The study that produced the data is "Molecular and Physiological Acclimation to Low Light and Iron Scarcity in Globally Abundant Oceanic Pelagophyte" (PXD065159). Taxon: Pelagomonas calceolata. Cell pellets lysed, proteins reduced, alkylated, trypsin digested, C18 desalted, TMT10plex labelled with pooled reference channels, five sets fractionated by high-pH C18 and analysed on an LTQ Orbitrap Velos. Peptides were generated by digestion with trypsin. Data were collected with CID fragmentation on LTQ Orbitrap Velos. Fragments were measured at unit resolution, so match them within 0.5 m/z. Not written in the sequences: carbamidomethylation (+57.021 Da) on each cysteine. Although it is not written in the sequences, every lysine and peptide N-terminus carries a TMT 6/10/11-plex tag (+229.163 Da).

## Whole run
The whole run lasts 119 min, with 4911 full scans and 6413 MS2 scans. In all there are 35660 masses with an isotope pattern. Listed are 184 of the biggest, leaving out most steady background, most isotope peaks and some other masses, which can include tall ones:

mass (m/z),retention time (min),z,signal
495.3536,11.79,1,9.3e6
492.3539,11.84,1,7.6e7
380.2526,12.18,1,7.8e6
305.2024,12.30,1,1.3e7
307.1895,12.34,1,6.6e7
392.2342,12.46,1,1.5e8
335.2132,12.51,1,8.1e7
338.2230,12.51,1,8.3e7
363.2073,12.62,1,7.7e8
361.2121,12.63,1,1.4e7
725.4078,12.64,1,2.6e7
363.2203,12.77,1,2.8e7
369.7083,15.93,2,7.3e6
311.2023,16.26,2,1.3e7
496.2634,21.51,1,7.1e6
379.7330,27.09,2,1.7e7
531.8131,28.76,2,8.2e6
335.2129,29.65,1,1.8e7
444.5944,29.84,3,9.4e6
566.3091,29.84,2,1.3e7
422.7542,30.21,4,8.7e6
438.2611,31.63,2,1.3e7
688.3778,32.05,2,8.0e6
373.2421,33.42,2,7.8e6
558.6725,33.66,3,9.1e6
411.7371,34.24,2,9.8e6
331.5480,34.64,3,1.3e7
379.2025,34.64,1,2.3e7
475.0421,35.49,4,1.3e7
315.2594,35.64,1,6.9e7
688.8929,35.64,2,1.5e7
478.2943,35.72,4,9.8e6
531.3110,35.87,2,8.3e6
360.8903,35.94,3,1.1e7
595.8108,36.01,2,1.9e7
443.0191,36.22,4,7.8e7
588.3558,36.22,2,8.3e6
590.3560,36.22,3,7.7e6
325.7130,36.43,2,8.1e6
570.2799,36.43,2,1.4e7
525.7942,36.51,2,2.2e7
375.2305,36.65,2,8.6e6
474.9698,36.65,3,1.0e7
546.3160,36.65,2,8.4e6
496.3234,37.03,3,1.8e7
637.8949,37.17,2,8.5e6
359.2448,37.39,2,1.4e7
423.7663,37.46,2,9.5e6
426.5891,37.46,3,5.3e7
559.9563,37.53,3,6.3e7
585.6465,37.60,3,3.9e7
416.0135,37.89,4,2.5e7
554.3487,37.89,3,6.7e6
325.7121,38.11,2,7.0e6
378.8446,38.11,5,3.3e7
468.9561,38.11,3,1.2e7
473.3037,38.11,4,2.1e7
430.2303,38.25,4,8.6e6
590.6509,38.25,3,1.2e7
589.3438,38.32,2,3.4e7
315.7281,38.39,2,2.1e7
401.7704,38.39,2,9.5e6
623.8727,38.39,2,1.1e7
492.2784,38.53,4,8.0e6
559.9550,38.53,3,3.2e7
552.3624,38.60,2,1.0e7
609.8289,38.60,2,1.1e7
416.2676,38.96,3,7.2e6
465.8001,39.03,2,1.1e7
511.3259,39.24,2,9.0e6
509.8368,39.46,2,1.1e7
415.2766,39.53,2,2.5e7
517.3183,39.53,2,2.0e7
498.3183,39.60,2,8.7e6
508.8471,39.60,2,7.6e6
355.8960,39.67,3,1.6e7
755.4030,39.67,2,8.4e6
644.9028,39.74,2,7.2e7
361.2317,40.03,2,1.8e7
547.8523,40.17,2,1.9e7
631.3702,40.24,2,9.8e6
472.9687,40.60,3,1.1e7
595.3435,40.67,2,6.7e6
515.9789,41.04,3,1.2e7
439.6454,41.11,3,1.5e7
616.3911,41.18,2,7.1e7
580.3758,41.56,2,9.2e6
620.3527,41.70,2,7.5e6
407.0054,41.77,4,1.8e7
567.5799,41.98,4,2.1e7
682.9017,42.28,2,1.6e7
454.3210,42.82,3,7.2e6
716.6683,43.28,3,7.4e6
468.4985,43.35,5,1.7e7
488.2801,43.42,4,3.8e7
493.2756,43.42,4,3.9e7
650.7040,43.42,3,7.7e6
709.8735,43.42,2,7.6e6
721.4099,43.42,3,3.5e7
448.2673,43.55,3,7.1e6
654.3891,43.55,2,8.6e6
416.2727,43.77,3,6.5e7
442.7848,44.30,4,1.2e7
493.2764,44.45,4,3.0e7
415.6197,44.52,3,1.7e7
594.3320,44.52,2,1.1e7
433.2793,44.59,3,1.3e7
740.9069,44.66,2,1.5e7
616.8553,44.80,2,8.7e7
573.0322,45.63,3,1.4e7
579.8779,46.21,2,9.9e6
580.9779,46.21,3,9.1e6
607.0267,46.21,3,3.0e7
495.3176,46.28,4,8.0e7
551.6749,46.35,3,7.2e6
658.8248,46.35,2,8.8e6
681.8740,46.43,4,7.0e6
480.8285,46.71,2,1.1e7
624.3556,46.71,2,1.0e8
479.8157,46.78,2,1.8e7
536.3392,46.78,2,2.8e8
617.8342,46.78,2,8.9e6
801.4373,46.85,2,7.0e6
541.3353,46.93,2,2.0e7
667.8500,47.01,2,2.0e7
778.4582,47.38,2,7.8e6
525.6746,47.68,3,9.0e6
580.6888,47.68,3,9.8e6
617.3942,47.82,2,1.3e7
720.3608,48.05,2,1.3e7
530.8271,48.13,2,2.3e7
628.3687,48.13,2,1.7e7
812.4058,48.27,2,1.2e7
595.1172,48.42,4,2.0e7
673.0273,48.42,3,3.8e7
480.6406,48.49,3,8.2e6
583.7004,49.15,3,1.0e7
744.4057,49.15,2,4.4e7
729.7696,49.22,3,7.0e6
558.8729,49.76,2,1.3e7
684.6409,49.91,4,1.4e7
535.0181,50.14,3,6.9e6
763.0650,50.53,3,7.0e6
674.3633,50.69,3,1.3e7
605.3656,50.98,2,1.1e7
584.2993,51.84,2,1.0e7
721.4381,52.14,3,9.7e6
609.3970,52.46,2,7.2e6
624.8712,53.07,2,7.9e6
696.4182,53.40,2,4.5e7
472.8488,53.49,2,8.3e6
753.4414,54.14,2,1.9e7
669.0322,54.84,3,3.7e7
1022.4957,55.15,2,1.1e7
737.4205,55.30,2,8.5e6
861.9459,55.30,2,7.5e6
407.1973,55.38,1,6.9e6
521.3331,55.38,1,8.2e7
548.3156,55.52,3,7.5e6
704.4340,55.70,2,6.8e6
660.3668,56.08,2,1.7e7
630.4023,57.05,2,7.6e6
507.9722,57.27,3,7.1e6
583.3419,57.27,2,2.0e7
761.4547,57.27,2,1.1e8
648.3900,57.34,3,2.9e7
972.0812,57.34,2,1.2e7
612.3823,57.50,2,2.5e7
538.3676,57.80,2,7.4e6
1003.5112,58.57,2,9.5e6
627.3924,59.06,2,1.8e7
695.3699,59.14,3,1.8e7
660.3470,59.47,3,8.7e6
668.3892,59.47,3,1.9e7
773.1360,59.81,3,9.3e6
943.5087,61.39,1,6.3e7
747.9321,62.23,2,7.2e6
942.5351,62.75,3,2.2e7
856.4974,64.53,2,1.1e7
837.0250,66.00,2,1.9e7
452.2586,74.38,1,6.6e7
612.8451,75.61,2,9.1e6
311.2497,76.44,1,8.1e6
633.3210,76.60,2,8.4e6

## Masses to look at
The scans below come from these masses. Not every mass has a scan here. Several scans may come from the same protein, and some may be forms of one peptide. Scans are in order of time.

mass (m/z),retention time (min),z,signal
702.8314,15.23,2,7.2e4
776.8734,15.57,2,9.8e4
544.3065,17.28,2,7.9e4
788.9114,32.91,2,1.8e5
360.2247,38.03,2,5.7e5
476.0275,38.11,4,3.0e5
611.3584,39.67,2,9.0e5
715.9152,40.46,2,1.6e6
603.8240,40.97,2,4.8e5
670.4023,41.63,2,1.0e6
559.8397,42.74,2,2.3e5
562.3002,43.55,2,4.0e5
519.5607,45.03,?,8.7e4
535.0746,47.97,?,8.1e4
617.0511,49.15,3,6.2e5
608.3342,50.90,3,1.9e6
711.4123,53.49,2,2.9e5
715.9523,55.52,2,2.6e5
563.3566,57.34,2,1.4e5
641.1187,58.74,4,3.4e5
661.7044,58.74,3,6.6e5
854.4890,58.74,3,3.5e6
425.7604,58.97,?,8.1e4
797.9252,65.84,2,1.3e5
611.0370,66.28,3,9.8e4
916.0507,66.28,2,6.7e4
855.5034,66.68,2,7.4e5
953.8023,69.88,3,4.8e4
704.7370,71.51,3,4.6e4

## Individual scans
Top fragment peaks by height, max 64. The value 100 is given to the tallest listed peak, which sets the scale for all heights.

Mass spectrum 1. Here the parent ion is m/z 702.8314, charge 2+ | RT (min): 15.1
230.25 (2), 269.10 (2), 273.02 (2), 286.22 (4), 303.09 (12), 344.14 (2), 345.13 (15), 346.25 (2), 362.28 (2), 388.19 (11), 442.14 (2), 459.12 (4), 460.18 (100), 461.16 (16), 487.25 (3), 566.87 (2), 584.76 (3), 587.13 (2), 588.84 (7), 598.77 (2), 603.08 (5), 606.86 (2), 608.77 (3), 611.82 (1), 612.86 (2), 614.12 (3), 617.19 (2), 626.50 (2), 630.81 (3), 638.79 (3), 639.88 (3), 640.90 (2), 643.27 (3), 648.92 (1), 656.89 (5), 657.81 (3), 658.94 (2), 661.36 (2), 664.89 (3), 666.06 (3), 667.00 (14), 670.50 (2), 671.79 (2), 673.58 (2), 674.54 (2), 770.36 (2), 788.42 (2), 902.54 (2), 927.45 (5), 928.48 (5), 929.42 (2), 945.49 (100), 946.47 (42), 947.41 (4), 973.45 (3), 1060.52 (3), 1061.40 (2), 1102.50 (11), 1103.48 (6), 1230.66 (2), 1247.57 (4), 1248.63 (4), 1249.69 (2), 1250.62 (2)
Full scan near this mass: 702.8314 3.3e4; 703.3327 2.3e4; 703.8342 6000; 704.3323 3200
Peptide call: DDPGSSNAEQR - 0.99
From: Thioesterase domain-containing protein (PECAL_1P09810, A0A8J2S7F9)
Ions assigned: 303.09: y2 | 945.49: y9 | 1060.52: y10 | 345.13: b1 | 460.18: b2 | 614.12: b4 | 788.42: b6 | 973.45: b8 | 1102.50: b9 | 286.22: y2-NH3 | 927.45: y9-H2O | 928.48: y9-NH3 | 461.16: b2 isotope | 929.42: y9-NH3 isotope | 946.47: y9 isotope | 1061.40: y10 isotope | 1103.48: b9 isotope

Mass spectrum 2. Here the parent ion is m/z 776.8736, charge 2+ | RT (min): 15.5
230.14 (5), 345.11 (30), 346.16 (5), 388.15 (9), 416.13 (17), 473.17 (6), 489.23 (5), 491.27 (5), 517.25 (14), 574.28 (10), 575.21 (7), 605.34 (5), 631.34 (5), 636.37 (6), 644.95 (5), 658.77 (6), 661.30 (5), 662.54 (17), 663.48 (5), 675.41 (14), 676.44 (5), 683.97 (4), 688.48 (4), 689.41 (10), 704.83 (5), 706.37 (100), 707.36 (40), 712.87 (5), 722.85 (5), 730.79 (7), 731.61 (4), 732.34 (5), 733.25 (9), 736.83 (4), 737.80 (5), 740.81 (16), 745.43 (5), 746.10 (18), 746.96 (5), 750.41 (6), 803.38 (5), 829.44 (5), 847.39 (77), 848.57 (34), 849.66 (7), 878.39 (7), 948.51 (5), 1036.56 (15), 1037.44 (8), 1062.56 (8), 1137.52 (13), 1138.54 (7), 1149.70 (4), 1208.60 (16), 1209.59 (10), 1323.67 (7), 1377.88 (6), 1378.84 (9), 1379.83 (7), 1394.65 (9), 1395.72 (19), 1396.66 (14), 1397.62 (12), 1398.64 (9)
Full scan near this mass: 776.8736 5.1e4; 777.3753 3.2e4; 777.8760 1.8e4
Peptide call: DATGTGDTNSGTAR - 0.99
From: Uncharacterized protein (PECAL_3P18500, A0A8J2WX21)
Ions assigned: 491.27: y5 | 605.34: y6 | 706.37: y7 | 878.39: y9 | 1036.56: y11 | 1137.52: y12 | 1208.60: y13 | 345.11: b1 | 416.13: b2 | 517.25: b3 | 574.28: b4 | 675.41: b5 | 732.34: b6 | 847.39: b7 | 948.51: b8 | 1062.56: b9 | 473.17: y5-H2O | 688.48: y7-H2O | 689.41: y7-NH3 | 803.38: y8-H2O | 829.44: b7-H2O | 388.15: a2 | 489.23: a3 | 676.44: b5 isotope | 707.36: y7 isotope | 848.57: b7 isotope | 1037.44: y11 isotope | 1138.54: y12 isotope | 1209.59: y13 isotope

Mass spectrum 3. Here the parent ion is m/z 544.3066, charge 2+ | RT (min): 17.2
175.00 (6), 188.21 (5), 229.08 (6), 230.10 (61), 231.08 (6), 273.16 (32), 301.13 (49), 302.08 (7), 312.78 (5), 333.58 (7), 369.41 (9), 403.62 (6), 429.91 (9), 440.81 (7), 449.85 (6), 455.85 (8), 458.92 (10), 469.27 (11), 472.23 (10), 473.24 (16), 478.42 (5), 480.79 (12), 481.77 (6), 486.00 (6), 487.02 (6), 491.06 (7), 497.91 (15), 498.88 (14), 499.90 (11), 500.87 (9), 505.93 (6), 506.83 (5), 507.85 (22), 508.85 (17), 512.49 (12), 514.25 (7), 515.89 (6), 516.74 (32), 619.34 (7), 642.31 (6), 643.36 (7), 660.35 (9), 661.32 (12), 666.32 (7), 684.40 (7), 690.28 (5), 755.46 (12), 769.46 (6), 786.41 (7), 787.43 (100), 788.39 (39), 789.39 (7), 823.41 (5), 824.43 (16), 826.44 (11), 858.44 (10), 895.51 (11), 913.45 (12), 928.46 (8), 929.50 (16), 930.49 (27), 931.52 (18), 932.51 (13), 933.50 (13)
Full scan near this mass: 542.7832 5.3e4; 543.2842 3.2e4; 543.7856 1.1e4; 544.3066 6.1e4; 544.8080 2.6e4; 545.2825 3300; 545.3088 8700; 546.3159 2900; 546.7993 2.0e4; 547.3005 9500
Peptide call: APAAGSAASR - 0.95
From: Mitochondrial carrier protein (PCAL00307_LOCUS22482, A0A7S4EEC1)
Ions assigned: 175.00: y1 | 619.34: y7 | 690.28: y8 | 787.43: y9 | 301.13: b1 | 469.27: b3 | 684.40: b6 | 755.46: b7 | 826.44: b8 | 913.45: b9 | 473.24: y5-H2O | 769.46: y9-H2O | 666.32: b6-H2O | 895.51: b9-H2O | 273.16: a1 | 788.39: y9 isotope

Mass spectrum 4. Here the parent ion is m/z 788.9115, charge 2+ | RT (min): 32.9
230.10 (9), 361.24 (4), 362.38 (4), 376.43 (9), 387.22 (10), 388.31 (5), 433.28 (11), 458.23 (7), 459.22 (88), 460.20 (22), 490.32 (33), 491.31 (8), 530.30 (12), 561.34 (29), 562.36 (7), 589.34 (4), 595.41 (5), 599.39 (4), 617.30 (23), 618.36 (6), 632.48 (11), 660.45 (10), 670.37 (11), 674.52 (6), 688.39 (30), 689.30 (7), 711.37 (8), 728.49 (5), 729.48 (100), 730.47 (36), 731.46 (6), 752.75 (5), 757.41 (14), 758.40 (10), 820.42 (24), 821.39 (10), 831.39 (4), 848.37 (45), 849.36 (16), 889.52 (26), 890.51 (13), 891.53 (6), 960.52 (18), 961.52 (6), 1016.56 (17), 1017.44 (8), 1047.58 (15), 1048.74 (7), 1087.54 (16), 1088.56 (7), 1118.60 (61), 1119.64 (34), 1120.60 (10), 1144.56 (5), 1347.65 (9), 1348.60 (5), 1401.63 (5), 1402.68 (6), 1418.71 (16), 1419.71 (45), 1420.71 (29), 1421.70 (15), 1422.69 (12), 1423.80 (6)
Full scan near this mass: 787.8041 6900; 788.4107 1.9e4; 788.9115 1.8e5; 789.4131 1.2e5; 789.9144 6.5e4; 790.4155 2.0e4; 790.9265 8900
Peptide call: GGDASACPAAGGK - 0.99
From: Uncharacterized protein (PCAL00307_LOCUS826, A0A7S3ZK74)
Ions assigned: 376.43: y1 | 433.28: y2 | 490.32: y3 | 561.34: y4 | 632.48: y5 | 729.48: y6 | 889.52: y7 | 960.52: y8 | 1047.58: y9 | 1118.60: y10 | 459.22: b3 | 530.30: b4 | 617.30: b5 | 688.39: b6 | 848.37: b7 | 1016.56: b9 | 1087.54: b10 | 1144.56: b11 | 711.37: y6-H2O | 599.39: b5-H2O | 670.37: b6-H2O | 831.39: b7-NH3 | 589.34: a5 | 820.42: a7 | 460.20: b3 isotope | 491.31: y3 isotope | 562.36: y4 isotope | 618.36: b5 isotope | 689.30: b6 isotope | 730.47: y6 isotope | 849.36: b7 isotope | 890.51: y7 isotope | 961.52: y8 isotope | 1017.44: b9 isotope | 1048.74: y9 isotope | 1088.56: b10 isotope | 1119.64: y10 isotope

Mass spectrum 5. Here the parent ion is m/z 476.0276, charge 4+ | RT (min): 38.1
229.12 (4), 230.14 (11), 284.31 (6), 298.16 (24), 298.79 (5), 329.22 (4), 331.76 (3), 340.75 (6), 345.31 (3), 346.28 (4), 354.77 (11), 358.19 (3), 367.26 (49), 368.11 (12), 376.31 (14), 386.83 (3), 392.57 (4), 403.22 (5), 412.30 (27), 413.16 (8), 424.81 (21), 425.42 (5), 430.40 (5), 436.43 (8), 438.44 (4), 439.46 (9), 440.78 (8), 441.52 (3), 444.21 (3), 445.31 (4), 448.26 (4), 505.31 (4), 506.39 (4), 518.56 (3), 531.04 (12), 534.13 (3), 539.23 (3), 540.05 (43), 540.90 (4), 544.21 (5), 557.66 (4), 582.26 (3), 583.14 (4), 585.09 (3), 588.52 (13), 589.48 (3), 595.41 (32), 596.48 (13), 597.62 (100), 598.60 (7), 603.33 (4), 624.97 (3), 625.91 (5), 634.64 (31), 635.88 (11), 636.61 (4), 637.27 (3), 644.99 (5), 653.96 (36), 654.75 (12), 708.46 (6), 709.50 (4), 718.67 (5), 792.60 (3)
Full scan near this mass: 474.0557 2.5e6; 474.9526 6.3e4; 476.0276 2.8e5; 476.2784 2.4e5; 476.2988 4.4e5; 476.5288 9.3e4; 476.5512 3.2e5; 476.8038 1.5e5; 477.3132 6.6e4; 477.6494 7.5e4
Peptide call: HVEIDETDKK - 0.99
From: Transcription elongation factor spt6 (PECAL_6P02290, A0A8J2SZ72)
Ions assigned: 376.31: y1 | 424.81: y3^2 | 540.05: y5^2 | 597.62: y6^2 | 653.96: y7^2 | 436.43: y7^3 | 367.26: b1 | 595.41: b3 | 298.16: b3^2 | 708.46: b4 | 354.77: b4^2 | 412.30: b5^2 | 531.04: y5-H2O^2 | 588.52: y6-H2O^2 | 368.11: b1 isotope | 596.48: b3 isotope

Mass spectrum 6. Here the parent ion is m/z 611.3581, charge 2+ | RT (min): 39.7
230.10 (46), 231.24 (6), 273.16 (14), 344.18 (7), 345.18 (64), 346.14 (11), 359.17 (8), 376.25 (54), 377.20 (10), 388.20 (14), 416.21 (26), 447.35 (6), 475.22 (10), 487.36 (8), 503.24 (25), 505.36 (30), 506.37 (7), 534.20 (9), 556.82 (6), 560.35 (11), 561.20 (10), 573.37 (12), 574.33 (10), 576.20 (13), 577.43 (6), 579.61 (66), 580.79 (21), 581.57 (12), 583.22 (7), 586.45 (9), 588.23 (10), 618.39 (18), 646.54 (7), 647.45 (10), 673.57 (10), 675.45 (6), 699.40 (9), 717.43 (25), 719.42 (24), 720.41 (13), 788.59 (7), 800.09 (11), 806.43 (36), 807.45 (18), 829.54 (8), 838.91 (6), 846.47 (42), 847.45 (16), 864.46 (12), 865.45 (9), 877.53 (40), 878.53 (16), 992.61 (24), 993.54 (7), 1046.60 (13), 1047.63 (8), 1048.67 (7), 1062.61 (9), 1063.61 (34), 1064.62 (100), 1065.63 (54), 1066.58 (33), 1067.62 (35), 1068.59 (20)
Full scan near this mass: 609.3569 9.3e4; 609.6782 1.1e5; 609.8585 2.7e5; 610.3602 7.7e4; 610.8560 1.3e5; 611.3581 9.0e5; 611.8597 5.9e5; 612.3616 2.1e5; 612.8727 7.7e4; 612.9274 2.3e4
Peptide call: DASTLEK - 0.99
From: Saposin B-type domain-containing protein (PECAL_1P09920, A0A8J2SBR3)
Ions assigned: 376.25: y1 | 505.36: y2 | 618.39: y3 | 719.42: y4 | 806.43: y5 | 877.53: y6 | 345.18: b1 | 416.21: b2 | 503.24: b3 | 717.43: b5 | 846.47: b6 | 359.17: y1-NH3 | 788.59: y5-H2O | 699.40: b5-H2O | 388.20: a2 | 475.22: a3 | 377.20: y1 isotope | 506.37: y2 isotope | 720.41: y4 isotope | 807.45: y5 isotope | 847.45: b6 isotope | 878.53: y6 isotope

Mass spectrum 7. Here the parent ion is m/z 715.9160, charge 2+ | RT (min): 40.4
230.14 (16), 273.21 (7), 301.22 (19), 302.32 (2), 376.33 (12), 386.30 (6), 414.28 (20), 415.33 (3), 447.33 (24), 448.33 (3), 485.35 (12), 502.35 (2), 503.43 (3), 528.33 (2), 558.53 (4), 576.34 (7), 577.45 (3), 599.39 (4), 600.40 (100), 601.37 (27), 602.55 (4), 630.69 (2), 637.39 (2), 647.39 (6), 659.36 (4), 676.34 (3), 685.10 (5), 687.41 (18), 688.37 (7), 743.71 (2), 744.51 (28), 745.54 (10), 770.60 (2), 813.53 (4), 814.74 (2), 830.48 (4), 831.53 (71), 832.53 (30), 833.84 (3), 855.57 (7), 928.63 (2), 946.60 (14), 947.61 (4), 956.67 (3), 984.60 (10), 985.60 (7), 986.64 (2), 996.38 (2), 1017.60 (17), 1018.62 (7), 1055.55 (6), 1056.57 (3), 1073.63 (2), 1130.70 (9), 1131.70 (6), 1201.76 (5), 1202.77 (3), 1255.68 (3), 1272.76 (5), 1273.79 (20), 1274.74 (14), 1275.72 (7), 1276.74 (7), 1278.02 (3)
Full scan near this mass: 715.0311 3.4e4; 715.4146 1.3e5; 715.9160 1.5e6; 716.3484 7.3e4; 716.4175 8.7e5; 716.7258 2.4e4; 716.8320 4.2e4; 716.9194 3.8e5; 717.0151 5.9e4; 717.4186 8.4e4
Peptide call: AIADSPAEAK - 0.99
From: H(+)-transporting two-sector ATPase (PECAL_1P32210, A0A8J2WTM8)
Ions assigned: 376.33: y1 | 447.33: y2 | 576.34: y3 | 647.39: y4 | 744.51: y5 | 831.53: y6 | 946.60: y7 | 1017.60: y8 | 1130.70: y9 | 301.22: b1 | 414.28: b2 | 485.35: b3 | 600.40: b4 | 687.41: b5 | 855.57: b7 | 984.60: b8 | 1055.55: b9 | 813.53: y6-H2O | 928.63: y7-H2O | 273.21: a1 | 386.30: a2 | 956.67: a8 | 415.33: b2 isotope | 448.33: y2 isotope | 577.45: y3 isotope | 601.37: b4 isotope | 688.37: b5 isotope | 745.54: y5 isotope | 832.53: y6 isotope | 947.61: y7 isotope | 985.60: b8 isotope | 1018.62: y8 isotope | 1056.57: b9 isotope | 1131.70: y9 isotope

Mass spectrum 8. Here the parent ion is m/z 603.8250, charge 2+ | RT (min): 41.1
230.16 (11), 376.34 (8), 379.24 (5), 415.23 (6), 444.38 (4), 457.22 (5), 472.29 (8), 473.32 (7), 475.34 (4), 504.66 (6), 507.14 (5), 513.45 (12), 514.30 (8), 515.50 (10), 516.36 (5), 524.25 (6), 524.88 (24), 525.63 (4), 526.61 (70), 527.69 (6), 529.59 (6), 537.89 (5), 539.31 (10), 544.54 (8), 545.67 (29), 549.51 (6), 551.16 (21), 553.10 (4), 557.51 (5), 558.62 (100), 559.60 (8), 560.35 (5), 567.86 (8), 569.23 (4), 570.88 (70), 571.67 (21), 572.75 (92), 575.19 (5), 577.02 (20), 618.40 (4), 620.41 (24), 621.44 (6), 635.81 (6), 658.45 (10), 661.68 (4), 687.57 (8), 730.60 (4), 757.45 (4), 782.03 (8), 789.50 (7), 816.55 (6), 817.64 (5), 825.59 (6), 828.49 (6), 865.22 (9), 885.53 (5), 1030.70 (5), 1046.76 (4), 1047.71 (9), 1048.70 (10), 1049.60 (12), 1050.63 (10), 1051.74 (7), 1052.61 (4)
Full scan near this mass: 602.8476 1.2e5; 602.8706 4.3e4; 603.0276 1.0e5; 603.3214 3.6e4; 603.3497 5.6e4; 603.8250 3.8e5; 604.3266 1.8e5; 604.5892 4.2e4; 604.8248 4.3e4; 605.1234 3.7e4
Peptide call: GGQDAVAGFR - 0.80; none of these - 0.20
From: Uncharacterized protein (PECAL_1P14360, A0A8J2S4I9), if the peptide is right
Ions assigned: 379.24: y3 | 620.41: y6 | 472.29: b3 | 658.45: b5 | 757.45: b6 | 828.49: b7 | 885.53: b8 | 569.23: b4-H2O | 444.38: a3 | 621.44: y6 isotope

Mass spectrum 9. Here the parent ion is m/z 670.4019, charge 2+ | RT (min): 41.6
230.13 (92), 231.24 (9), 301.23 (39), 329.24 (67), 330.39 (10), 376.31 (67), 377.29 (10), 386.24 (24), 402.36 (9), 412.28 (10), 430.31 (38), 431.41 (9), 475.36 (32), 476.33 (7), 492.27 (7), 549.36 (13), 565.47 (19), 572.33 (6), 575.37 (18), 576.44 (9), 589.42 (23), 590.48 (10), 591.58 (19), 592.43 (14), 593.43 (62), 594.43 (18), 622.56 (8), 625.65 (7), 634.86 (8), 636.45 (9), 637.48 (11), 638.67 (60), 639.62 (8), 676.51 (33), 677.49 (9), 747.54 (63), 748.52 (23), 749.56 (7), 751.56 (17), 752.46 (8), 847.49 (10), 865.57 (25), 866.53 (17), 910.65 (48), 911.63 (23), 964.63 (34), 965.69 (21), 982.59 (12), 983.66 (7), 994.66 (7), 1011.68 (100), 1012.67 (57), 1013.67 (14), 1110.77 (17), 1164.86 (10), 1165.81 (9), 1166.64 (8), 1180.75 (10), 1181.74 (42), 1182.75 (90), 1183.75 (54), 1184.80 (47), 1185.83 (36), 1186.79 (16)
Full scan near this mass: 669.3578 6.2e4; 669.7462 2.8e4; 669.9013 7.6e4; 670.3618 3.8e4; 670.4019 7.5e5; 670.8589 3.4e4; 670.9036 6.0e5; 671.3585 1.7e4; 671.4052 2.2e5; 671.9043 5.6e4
Peptide call: VTYASNVK - 0.99
From: Probable threonine--tRNA ligase, cytoplasmic (PCAL00307_LOCUS15775, A0A7S4EAD1)
Ions assigned: 376.31: y1 | 475.36: y2 | 589.42: y3 | 676.51: y4 | 747.54: y5 | 910.65: y6 | 1011.68: y7 | 329.24: b1 | 430.31: b2 | 593.43: b3 | 751.56: b5 | 865.57: b6 | 964.63: b7 | 572.33: y3-NH3 | 994.66: y7-NH3 | 412.28: b2-H2O | 575.37: b3-H2O | 847.49: b6-H2O | 301.23: a1 | 402.36: a2 | 565.47: a3 | 636.45: a4 | 377.29: y1 isotope | 431.41: b2 isotope | 476.33: y2 isotope | 576.44: b3-H2O isotope | 590.48: y3 isotope | 594.43: b3 isotope | 677.49: y4 isotope | 748.52: y5 isotope | 752.46: b5 isotope | 866.53: b6 isotope | 911.63: y6 isotope | 965.69: b7 isotope | 1012.67: y7 isotope

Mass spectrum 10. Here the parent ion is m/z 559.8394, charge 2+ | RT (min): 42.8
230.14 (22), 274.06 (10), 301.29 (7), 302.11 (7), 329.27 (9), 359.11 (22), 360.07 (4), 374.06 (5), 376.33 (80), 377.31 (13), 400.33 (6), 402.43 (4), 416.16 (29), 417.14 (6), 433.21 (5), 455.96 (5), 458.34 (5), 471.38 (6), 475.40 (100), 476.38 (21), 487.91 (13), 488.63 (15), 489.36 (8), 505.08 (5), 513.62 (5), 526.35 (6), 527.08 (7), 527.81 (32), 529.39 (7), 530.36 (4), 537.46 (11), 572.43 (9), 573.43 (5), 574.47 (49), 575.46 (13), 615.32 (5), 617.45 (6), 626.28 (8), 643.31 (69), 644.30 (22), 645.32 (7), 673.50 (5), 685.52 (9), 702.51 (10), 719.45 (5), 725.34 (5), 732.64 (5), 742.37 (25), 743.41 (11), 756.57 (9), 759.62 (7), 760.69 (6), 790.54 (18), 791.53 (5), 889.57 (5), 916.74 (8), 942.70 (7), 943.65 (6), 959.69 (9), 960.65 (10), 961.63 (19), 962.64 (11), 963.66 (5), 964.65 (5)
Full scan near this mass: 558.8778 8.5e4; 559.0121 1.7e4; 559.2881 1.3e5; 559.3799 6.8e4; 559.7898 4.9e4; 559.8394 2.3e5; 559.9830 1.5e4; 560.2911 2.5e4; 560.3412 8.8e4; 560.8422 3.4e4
Peptide call: VAATLASTR - 0.70; none of these - 0.30
From: TOG domain-containing protein (PCAL00307_LOCUS22264, A0A7S4EEA8), if the peptide is right
Ions assigned: 719.45: y7 | 790.54: y8 | 329.27: b1 | 400.33: b2 | 471.38: b3 | 572.43: b4 | 685.52: b5 | 756.57: b6 | 529.39: y5-H2O | 702.51: y7-NH3 | 301.29: a1 | 791.53: y8 isotope

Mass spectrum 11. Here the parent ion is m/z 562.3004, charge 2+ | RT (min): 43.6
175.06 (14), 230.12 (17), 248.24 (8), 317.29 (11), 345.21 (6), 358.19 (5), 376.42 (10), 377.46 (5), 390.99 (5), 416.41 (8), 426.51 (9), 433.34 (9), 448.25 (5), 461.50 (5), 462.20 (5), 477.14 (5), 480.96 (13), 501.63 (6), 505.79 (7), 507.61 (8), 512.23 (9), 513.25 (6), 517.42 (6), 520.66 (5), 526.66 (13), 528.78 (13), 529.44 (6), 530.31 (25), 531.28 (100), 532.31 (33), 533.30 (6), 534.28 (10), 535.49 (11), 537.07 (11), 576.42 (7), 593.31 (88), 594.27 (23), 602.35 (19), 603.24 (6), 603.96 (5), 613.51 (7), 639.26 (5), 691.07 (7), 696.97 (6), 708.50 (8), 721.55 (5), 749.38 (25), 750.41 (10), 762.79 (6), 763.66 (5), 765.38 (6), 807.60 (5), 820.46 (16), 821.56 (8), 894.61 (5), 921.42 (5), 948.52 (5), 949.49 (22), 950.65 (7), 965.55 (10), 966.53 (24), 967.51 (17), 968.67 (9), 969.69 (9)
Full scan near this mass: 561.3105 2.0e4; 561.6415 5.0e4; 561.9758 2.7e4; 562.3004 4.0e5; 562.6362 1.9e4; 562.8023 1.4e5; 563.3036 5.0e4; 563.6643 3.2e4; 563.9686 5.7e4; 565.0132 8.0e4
Peptide call: SVDAFAER - 0.98
From: Palmitoyl-protein thioesterase 1 (PCAL00307_LOCUS20564, A0A7S4A6E4)
Ions assigned: 175.06: y1 | 593.31: y5 | 317.29: b1 | 416.41: b2 | 531.28: b3 | 602.35: b4 | 749.38: b5 | 820.46: b6 | 949.49: b7 | 358.19: y3-NH3 | 532.31: b3 isotope | 594.27: y5 isotope | 603.24: b4 isotope | 750.41: b5 isotope | 821.56: b6 isotope | 950.65: b7 isotope

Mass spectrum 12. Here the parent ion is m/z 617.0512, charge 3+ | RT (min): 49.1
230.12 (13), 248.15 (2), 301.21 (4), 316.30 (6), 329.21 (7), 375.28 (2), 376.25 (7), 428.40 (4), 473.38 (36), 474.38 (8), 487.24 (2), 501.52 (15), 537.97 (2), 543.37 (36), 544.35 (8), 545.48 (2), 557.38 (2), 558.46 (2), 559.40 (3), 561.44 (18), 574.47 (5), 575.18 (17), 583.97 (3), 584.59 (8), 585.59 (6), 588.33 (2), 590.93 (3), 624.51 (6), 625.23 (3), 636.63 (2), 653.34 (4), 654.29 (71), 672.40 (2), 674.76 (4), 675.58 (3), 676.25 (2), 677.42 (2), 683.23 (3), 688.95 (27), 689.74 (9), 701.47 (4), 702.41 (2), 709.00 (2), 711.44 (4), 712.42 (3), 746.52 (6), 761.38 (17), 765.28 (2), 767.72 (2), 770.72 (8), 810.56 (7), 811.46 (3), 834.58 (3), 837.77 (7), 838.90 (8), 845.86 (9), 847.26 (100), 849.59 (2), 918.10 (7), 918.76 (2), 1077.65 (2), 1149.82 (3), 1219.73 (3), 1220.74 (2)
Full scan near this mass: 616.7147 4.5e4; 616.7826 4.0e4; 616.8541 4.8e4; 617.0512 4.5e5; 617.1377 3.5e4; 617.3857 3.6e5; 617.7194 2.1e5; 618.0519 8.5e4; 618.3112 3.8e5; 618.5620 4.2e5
Peptide call: VVDTKFVEPK - 0.99
From: H(+)-transporting two-sector ATPase (PECAL_1P32210, A0A8J2WTM8)
Ions assigned: 376.25: y1 | 473.38: y2 | 701.47: y4 | 654.29: y7^2 | 711.44: y8^2 | 761.38: y9^2 | 329.21: b1 | 428.40: b2 | 543.37: b3 | 501.52: b5^2 | 575.18: b6^2 | 624.51: b7^2 | 688.95: b8^2 | 301.21: a1 | 474.38: y2 isotope | 544.35: b3 isotope | 702.41: y4 isotope

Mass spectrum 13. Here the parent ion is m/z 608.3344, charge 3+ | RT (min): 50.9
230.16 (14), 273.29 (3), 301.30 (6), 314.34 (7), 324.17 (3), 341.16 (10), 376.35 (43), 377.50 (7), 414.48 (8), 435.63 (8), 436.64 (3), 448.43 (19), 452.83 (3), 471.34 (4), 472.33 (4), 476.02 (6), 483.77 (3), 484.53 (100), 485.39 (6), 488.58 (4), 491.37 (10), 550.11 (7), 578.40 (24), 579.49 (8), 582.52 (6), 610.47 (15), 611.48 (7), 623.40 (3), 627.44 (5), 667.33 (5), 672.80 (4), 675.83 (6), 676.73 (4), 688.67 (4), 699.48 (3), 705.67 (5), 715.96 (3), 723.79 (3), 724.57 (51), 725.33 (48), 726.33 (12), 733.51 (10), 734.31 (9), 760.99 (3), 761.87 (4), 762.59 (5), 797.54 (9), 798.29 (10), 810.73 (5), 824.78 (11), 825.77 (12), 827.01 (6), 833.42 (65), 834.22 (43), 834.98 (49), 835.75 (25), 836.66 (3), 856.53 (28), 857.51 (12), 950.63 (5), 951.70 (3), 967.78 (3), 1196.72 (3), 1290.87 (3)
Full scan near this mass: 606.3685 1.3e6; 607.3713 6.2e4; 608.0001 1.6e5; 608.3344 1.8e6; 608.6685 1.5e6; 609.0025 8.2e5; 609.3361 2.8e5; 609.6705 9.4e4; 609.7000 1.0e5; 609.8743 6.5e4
Peptide call: ALGRPQDMFSDK - 0.99
From: Photosystem I P700 apoprotein (psaA, G9BYV1)
Ions assigned: 376.35: y1 | 491.37: y2 | 578.40: y3 | 856.53: y5 | 1196.72: y8 | 761.87: y11^2 | 301.30: b1 | 414.48: b2 | 471.34: b3 | 627.44: b4 | 314.34: b4^2 | 484.53: b7^2 | 623.40: b9^2 | 610.47: b4-NH3 | 950.63: b7-NH3 | 273.29: a1 | 724.57: b5 or b11^2 | 377.50: y1 isotope | 579.49: y3 isotope | 611.48: b4-NH3 isotope | 857.51: y5 isotope | 951.70: b7-NH3 isotope

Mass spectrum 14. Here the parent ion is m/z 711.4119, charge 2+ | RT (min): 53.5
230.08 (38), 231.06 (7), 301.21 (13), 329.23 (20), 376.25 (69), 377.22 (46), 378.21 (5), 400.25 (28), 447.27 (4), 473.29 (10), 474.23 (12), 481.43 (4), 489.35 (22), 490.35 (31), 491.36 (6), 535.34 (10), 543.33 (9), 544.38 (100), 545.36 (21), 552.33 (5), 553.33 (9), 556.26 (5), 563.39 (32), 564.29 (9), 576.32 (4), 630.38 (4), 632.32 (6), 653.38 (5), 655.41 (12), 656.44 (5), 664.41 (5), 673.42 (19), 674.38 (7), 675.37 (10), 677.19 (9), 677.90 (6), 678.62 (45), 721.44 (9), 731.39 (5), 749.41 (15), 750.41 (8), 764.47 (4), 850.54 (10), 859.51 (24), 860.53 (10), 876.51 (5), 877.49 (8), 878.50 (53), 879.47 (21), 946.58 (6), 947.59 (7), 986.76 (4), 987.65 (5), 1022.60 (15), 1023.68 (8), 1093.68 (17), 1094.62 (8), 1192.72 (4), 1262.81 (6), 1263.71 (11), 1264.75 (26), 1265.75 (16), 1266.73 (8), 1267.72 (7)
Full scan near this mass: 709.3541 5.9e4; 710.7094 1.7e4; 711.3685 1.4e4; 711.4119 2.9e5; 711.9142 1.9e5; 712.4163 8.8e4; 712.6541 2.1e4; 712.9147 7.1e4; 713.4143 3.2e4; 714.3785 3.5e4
Peptide call: VAYWEPAK - 0.99
From: Prolyl endopeptidase (PECAL_3P07890, A0A8J2SMU2)
Ions assigned: 376.25: y1 | 447.27: y2 | 544.38: y3 | 673.42: y4 | 859.51: y5 | 1022.60: y6 | 1093.68: y7 | 329.23: b1 | 400.25: b2 | 563.39: b3 | 749.41: b4 | 878.50: b5 | 655.41: y4-H2O | 731.39: b4-H2O | 301.21: a1 | 535.34: a3 | 721.44: a4 | 947.59: a6 | 564.29: b3 isotope | 674.38: y4 isotope | 750.41: b4 isotope | 860.53: y5 isotope | 879.47: b5 isotope | 1023.68: y6 isotope | 1094.62: y7 isotope

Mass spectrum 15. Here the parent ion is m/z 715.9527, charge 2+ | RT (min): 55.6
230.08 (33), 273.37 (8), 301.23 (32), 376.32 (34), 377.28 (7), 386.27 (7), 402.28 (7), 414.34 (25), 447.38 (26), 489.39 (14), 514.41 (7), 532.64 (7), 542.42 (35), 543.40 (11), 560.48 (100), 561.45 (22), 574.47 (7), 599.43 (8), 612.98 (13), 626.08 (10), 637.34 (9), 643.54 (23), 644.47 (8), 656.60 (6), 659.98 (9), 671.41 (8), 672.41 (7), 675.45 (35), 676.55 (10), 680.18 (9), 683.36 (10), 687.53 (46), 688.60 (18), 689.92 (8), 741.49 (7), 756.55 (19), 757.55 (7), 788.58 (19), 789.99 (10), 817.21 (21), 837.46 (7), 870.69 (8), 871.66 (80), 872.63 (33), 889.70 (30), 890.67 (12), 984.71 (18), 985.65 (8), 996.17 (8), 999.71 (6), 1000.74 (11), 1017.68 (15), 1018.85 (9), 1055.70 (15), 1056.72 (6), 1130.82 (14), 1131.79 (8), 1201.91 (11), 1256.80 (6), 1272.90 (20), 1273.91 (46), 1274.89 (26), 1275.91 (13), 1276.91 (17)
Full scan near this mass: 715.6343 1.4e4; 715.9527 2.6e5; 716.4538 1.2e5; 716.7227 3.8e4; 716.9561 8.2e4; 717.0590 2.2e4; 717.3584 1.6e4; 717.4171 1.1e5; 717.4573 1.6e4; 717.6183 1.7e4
Peptide call: ALQTIDLAK - 0.99
From: FHA domain-containing protein (PCAL00307_LOCUS4727, A0A7S3ZNZ0)
Ions assigned: 376.32: y1 | 447.38: y2 | 560.48: y3 | 675.45: y4 | 788.58: y5 | 889.70: y6 | 1017.68: y7 | 1130.82: y8 | 301.23: b1 | 414.34: b2 | 542.42: b3 | 643.54: b4 | 756.55: b5 | 871.66: b6 | 984.71: b7 | 1055.70: b8 | 999.71: y7-H2O | 273.37: a1 | 514.41: a3 | 377.28: y1 isotope | 561.45: y3 isotope | 644.47: b4 isotope | 676.55: y4 isotope | 757.55: b5 isotope | 872.63: b6 isotope | 890.67: y6 isotope | 985.65: b7 isotope | 1018.85: y7 isotope | 1056.72: b8 isotope | 1131.79: y8 isotope

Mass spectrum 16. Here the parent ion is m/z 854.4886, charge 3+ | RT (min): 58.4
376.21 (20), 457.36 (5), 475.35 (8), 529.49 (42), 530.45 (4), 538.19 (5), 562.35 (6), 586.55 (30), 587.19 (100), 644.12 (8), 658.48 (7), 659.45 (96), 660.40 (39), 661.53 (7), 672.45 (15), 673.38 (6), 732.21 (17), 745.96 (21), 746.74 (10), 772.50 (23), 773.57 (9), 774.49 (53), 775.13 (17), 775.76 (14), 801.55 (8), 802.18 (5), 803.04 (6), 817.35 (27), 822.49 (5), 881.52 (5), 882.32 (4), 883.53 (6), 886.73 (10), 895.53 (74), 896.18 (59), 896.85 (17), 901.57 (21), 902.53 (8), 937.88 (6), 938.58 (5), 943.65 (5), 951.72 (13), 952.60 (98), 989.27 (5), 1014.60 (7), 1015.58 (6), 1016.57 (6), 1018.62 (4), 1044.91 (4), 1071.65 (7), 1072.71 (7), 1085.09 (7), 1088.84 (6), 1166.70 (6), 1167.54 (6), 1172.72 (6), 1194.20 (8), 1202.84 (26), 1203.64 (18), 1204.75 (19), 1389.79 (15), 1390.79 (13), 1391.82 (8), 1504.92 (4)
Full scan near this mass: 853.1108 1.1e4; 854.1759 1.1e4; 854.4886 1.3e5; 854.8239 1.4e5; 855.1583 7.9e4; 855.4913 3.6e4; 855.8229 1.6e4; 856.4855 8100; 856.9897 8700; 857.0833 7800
Peptide call: GVAQKDDGGGFGIELPSVK - 0.99
From: Uncharacterized protein (PCAL00307_LOCUS10123, A0A7S4E7A7)
Ions assigned: 376.21: y1 | 475.35: y2 | 562.35: y3 | 659.45: y4 | 772.50: y5 | 901.57: y6 | 1014.60: y7 | 1071.65: y8 | 1389.79: y12 | 1504.92: y13 | 989.27: y15^2 | 1088.84: y17^2 | 529.49: b6^2 | 1172.72: b7 | 587.19: b7^2 | 644.12: b9^2 | 672.45: b10^2 | 745.96: b11^2 | 774.49: b12^2 | 895.53: b14^2 | 883.53: y6-H2O | 801.55: y14-H2O^2 | 886.73: b14-H2O^2 | 660.40: y4 isotope | 773.57: y5 isotope | 902.53: y6 isotope | 1390.79: y12 isotope

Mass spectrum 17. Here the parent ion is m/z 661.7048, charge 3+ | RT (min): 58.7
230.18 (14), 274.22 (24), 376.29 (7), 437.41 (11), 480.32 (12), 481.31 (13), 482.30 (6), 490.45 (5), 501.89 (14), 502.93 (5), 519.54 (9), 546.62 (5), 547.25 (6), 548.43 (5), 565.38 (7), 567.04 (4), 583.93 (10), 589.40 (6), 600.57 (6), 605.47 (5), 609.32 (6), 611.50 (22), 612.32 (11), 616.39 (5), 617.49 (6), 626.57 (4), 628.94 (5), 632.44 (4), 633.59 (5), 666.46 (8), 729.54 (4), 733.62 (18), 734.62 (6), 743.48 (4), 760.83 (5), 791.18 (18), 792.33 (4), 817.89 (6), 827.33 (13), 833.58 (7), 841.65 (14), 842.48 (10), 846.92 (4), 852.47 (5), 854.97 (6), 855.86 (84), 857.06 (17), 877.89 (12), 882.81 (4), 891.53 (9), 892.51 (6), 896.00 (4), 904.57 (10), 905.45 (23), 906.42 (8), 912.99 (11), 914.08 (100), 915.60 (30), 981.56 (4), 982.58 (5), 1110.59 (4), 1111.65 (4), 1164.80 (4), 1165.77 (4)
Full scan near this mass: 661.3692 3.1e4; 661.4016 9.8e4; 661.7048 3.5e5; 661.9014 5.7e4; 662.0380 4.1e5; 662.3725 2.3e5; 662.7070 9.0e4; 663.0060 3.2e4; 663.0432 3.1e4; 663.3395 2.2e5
Peptide call: TSFTWEELKEVR - 0.99
From: Peptidase S54 rhomboid domain-containing protein (PECAL_4P20940, A0A8J2SV23)
Ions assigned: 274.22: y2 | 437.41: y5^2 | 501.89: y6^2 | 827.33: y11^2 | 565.38: b3 | 666.46: b4 | 852.47: b5 | 981.56: b6 | 1110.59: b7 | 791.18: b9^2 | 855.86: b10^2 | 905.45: b11^2 | 743.48: y4-NH3

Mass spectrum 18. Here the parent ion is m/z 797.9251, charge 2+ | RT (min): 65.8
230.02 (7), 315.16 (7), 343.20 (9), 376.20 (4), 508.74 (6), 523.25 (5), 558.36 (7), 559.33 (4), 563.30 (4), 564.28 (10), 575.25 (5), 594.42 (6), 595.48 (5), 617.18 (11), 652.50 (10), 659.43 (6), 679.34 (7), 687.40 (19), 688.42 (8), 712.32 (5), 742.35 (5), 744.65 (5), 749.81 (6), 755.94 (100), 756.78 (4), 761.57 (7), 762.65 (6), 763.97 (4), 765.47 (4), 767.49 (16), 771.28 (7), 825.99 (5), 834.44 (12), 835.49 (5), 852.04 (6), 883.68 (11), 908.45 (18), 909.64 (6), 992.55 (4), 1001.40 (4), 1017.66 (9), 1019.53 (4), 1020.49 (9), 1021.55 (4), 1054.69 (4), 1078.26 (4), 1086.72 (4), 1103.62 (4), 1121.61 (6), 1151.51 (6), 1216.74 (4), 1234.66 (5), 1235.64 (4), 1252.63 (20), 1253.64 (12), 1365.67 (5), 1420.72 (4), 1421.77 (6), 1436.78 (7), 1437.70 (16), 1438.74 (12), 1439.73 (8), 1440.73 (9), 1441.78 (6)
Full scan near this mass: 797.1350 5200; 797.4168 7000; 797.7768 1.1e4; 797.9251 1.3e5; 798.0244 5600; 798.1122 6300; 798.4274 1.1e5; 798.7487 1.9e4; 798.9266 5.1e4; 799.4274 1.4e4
Peptide call: ITNEFWTLGER - 0.99
From: PDEase domain-containing protein (PCAL00307_LOCUS10839, A0A7S3ZVT2)
Ions assigned: 575.25: y5 | 908.45: y7 | 1151.51: y9 | 1252.63: y10 | 343.20: b1 | 558.36: b3 | 687.40: b4 | 834.44: b5 | 1020.49: b6 | 1121.61: b7 | 1420.72: b10 | 1019.53: y8-H2O | 1103.62: b7-H2O | 1216.74: b8-H2O | 315.16: a1 | 659.43: a4 | 992.55: a6 | 688.42: b4 isotope | 835.49: b5 isotope | 909.64: y7 isotope | 1021.55: b6 isotope | 1253.64: y10 isotope

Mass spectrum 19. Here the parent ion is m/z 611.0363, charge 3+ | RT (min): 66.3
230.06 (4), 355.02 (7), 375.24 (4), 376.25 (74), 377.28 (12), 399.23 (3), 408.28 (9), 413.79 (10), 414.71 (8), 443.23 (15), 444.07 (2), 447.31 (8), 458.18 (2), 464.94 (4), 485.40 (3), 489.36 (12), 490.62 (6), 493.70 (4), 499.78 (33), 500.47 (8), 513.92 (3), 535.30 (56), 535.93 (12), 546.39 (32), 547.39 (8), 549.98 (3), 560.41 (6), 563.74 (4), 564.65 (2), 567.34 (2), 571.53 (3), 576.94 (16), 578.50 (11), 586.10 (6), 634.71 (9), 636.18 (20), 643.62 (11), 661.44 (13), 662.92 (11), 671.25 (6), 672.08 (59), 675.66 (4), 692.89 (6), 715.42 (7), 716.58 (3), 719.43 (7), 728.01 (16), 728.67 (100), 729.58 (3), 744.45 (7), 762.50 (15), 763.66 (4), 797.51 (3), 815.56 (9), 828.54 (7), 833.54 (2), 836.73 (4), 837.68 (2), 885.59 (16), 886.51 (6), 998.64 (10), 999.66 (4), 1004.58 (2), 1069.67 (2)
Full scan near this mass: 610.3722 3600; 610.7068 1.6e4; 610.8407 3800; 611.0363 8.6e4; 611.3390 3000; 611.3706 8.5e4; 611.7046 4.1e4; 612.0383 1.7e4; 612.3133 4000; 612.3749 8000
Peptide call: AALTELGLATDGLK - 0.99
From: FHA domain-containing protein (PCAL00307_LOCUS4727, A0A7S3ZNZ0)
Ions assigned: 376.25: y1 | 489.36: y2 | 546.39: y3 | 661.44: y4 | 762.50: y5 | 833.54: y6 | 485.40: b3 | 715.42: b5 | 828.54: b6 | 885.59: b7 | 443.23: b7^2 | 998.64: b8 | 499.78: b8^2 | 1069.67: b9 | 535.30: b9^2 | 643.62: b11^2 | 672.08: b12^2 | 728.67: b13^2 | 744.45: y5-H2O | 815.56: y6-H2O | 576.94: b10-H2O^2 | 662.92: b12-H2O^2 | 719.43: b13-H2O^2 | 377.28: y1 isotope | 547.39: y3 isotope | 716.58: b5 isotope | 763.66: y5 isotope | 886.51: b7 isotope | 999.66: b8 isotope

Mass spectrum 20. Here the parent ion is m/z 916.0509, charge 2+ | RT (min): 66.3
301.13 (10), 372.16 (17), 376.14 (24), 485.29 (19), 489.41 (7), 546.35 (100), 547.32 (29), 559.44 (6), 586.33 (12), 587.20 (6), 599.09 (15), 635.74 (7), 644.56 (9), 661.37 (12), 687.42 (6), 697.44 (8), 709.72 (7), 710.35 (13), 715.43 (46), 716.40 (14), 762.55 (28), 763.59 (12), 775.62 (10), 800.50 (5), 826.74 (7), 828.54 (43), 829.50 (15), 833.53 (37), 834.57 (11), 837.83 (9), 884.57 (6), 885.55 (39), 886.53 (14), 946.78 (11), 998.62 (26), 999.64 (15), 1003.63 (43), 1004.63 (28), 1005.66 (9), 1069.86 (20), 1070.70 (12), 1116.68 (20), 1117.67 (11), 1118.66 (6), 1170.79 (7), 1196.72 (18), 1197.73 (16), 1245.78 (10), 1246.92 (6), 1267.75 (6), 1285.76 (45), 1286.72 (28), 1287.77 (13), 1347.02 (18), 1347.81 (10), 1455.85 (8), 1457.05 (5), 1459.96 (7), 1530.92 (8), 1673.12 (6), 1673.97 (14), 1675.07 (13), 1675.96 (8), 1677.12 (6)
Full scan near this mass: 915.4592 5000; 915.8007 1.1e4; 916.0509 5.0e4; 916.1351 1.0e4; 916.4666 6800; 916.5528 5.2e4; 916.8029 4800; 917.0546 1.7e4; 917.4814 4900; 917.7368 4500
Same neutral mass as scan 19, at another charge and at about the same time. Recurring here: that scan's b6, b7, b8, y2, y3, y4, y5 and y6.
Peptide call: AALTELGLATDGLK - 0.99
From: FHA domain-containing protein (PCAL00307_LOCUS4727, A0A7S3ZNZ0)
Ions assigned: 489.41: y2 | 546.35: y3 | 661.37: y4 | 762.55: y5 | 833.53: y6 | 946.78: y7 | 1003.63: y8 | 1116.68: y9 | 1245.78: y10 | 1459.96: y12 | 1530.92: y13 | 301.13: b1 | 372.16: b2 | 485.29: b3 | 586.33: b4 | 715.43: b5 | 828.54: b6 | 885.55: b7 | 998.62: b8 | 1170.79: b10 | 1285.76: b11 | 1455.85: b13 | 697.44: b5-H2O | 1267.75: b11-H2O | 687.42: a5 | 800.50: a6 | 547.32: y3 isotope | 587.20: b4 isotope | 716.40: b5 isotope | 763.59: y5 isotope | 829.50: b6 isotope | 834.57: y6 isotope | 886.53: b7 isotope | 999.64: b8 isotope | 1004.63: y8 isotope | 1117.67: y9 isotope | 1246.92: y10 isotope | 1286.72: b11 isotope

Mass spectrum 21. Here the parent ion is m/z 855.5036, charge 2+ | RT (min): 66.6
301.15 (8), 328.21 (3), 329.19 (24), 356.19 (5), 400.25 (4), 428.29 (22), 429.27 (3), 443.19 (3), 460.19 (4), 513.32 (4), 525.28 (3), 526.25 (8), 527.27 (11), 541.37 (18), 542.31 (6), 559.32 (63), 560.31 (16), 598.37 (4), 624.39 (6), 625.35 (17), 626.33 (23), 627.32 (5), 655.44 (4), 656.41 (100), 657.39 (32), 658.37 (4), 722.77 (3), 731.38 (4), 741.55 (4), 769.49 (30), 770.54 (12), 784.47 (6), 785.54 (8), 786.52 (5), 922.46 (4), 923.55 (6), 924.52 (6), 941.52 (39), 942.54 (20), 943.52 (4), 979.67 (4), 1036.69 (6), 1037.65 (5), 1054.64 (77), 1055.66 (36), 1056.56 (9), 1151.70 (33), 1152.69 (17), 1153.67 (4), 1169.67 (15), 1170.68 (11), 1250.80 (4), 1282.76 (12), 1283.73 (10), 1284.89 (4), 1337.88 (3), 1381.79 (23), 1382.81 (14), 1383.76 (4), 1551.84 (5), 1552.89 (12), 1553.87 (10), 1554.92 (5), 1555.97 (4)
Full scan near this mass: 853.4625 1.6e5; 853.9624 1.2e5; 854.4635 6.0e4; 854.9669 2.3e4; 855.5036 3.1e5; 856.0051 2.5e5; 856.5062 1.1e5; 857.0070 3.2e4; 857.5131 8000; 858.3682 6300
Peptide call: VVLDLPLGDVSPTR - 0.99
From: ATP-grasp domain-containing protein (PECAL_1P30000, A0A8J2WTF3)
Ions assigned: 460.19: y4 | 559.32: y5 | 731.38: y7 | 941.52: y9 | 1054.64: y10 | 1169.67: y11 | 1282.76: y12 | 1381.79: y13 | 329.19: b1 | 428.29: b2 | 541.37: b3 | 656.41: b4 | 769.49: b5 | 979.67: b7 | 1036.69: b8 | 1151.70: b9 | 1250.80: b10 | 1337.88: b11 | 356.19: y3-NH3 | 443.19: y4-NH3 | 923.55: y9-H2O | 924.52: y9-NH3 | 301.15: a1 | 400.25: a2 | 513.32: a3 | 741.55: a5 | 429.27: b2 isotope | 560.31: y5 isotope | 657.39: b4 isotope | 770.54: b5 isotope | 942.54: y9 isotope | 1055.66: y10 isotope | 1152.69: b9 isotope | 1170.68: y11 isotope | 1283.73: y12 isotope | 1382.81: y13 isotope

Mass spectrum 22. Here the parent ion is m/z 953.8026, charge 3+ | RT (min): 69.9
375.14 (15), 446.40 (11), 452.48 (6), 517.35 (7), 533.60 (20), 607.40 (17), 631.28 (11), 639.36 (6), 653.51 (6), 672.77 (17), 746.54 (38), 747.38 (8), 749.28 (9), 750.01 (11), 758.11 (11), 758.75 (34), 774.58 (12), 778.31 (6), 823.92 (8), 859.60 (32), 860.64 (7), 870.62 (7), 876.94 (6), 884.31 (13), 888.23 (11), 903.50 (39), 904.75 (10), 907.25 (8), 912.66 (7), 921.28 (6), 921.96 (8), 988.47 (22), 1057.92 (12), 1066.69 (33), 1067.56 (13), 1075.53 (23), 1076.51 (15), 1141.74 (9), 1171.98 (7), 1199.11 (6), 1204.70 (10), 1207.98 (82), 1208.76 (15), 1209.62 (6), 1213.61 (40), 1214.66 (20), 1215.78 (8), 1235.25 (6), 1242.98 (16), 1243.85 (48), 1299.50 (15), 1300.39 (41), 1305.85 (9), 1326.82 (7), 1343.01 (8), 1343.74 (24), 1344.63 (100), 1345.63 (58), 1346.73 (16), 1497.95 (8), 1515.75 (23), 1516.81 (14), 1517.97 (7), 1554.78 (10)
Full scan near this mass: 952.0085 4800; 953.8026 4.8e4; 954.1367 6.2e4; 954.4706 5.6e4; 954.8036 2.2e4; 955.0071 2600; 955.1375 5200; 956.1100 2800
Peptide call: QTESVEYFMPITESELDNAALSR - 0.99
From: Uncharacterized protein (PECAL_6P09880, A0A8J2WSR2)
Ions assigned: 375.14: y3 | 446.40: y4 | 517.35: y5 | 631.28: y6 | 746.54: y7 | 859.60: y8 | 988.47: y9 | 1075.53: y10 | 1204.70: y11 | 653.51: y12^2 | 1515.75: y14 | 758.75: y14^2 | 823.92: y15^2 | 903.50: b6 | 1066.69: b7 | 1213.61: b8 | 607.40: b8^2 | 1344.63: b9 | 1554.78: b11 | 1057.92: b16^2 | 1171.98: b18^2 | 1207.98: b19^2 | 1299.50: b21^2 | 1343.01: b22^2 | 747.38: y7 isotope | 860.64: y8 isotope | 1067.56: b7 isotope | 1076.51: y10 isotope | 1214.66: b8 isotope | 1345.63: b9 isotope | 1516.81: y14 isotope

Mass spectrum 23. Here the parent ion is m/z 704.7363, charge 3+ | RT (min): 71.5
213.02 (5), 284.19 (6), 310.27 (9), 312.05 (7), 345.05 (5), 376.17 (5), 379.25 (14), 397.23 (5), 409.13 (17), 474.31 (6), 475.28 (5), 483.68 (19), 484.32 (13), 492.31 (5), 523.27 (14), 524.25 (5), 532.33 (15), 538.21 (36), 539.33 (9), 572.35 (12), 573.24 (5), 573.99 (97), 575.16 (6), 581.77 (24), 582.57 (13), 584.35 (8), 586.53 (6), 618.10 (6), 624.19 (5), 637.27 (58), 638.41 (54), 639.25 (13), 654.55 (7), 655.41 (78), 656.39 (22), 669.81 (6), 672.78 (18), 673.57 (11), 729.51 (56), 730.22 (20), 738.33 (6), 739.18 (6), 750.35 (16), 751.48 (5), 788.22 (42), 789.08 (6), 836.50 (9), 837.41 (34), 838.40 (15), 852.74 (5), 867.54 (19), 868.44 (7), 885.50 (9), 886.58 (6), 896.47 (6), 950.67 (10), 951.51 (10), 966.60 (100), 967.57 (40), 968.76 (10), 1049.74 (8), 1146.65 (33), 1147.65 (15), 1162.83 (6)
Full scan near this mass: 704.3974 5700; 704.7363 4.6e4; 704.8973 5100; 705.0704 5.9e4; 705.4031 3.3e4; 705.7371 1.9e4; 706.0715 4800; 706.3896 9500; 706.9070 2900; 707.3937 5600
Peptide call: VAALAPDVPVISLVESM[Oxidation]R - 0.99
From: Pyruvate kinase (PCAL00307_LOCUS4936, A0A7S3ZP39)
Ions assigned: 409.13: y3 | 538.21: y4 | 637.27: y5 | 750.35: y6 | 837.41: y7 | 950.67: y8 | 1146.65: y10 | 573.99: y10^2 | 729.51: y13^2 | 584.35: b4 | 655.41: b5 | 867.54: b7 | 966.60: b8 | 532.33: b9^2 | 1162.83: b10 | 581.77: b10^2 | 788.22: b14^2 | 852.74: b15^2 | 523.27: b9-H2O^2 | 539.33: y4 isotope | 656.39: b5 isotope | 751.48: y6 isotope | 838.40: y7 isotope | 868.44: b7 isotope | 967.57: b8 isotope | 1147.65: y10 isotope

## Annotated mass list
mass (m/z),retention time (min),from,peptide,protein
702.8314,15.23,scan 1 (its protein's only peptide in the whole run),DDPGSSNAEQR,Thioesterase domain-containing protein (A0A8J2S7F9) (rests on one peptide)
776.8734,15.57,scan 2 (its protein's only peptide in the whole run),DATGTGDTNSGTAR,Uncharacterized protein (A0A8J2WX21) (rests on one peptide)
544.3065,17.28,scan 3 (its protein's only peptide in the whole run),APAAGSAASR,Mitochondrial carrier protein (A0A7S4EEC1) (rests on one peptide)
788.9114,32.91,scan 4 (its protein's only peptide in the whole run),GGDASACPAAGGK,Uncharacterized protein (A0A7S3ZK74) (rests on one peptide)
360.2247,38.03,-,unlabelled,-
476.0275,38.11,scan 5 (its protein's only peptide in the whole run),HVEIDETDKK,Transcription elongation factor spt6 (A0A8J2SZ72) (rests on one peptide)
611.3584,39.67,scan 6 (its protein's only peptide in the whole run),DASTLEK,Saposin B-type domain-containing protein (A0A8J2SBR3) (rests on one peptide)
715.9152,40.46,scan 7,AIADSPAEAK,H(+)-transporting two-sector ATPase (A0A8J2WTM8)
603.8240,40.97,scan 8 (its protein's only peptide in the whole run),GGQDAVAGFR (uncertain),"Uncharacterized protein (A0A8J2S4I9), if the peptide is right (rests on one peptide)"
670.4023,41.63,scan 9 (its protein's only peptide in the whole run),VTYASNVK,"Probable threonine--tRNA ligase, cytoplasmic (A0A7S4EAD1) (rests on one peptide)"
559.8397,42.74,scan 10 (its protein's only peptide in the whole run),VAATLASTR (uncertain),"TOG domain-containing protein (A0A7S4EEA8), if the peptide is right (rests on one peptide)"
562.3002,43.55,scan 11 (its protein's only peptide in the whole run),SVDAFAER,Palmitoyl-protein thioesterase 1 (A0A7S4A6E4) (rests on one peptide)
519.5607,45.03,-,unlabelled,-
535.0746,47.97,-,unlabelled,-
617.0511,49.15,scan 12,VVDTKFVEPK,H(+)-transporting two-sector ATPase (A0A8J2WTM8)
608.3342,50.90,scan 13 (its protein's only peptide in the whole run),ALGRPQDMFSDK,psaA (rests on one peptide)
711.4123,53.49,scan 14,VAYWEPAK,Prolyl endopeptidase (A0A8J2SMU2)
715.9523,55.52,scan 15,ALQTIDLAK,FHA domain-containing protein (A0A7S3ZNZ0)
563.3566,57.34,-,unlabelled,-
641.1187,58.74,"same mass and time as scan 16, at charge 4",GVAQKDDGGGFGIELPSVK,Uncharacterized protein (A0A7S4E7A7)
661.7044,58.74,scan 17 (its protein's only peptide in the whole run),TSFTWEELKEVR,Peptidase S54 rhomboid domain-containing protein (A0A8J2SV23) (rests on one peptide)
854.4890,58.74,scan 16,GVAQKDDGGGFGIELPSVK,Uncharacterized protein (A0A7S4E7A7)
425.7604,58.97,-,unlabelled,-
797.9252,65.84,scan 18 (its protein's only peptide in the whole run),ITNEFWTLGER,PDEase domain-containing protein (A0A7S3ZVT2) (rests on one peptide)
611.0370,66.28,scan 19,AALTELGLATDGLK,FHA domain-containing protein (A0A7S3ZNZ0)
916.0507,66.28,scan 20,AALTELGLATDGLK,FHA domain-containing protein (A0A7S3ZNZ0)
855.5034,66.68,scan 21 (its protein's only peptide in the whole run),VVLDLPLGDVSPTR,ATP-grasp domain-containing protein (A0A8J2WTF3) (rests on one peptide)
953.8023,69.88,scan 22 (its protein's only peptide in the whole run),QTESVEYFMPITESELDNAALSR,Uncharacterized protein (A0A8J2WSR2) (rests on one peptide)
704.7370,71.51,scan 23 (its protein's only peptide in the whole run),VAALAPDVPVISLVESM[Oxidation]R,Pyruvate kinase (A0A7S3ZP39) (rests on one peptide)

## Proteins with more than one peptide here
- Scans 7 and 12: 2 peptides of H(+)-transporting two-sector ATPase (PECAL_1P32210, A0A8J2WTM8). These scans cover residues 556-565 and 582-591 of its 618 residues.
- Scans 15, 19 and 20: 2 peptides of FHA domain-containing protein (PCAL00307_LOCUS4727, A0A7S3ZNZ0). These scans cover residues 203-211 and 396-409 of its 421 residues.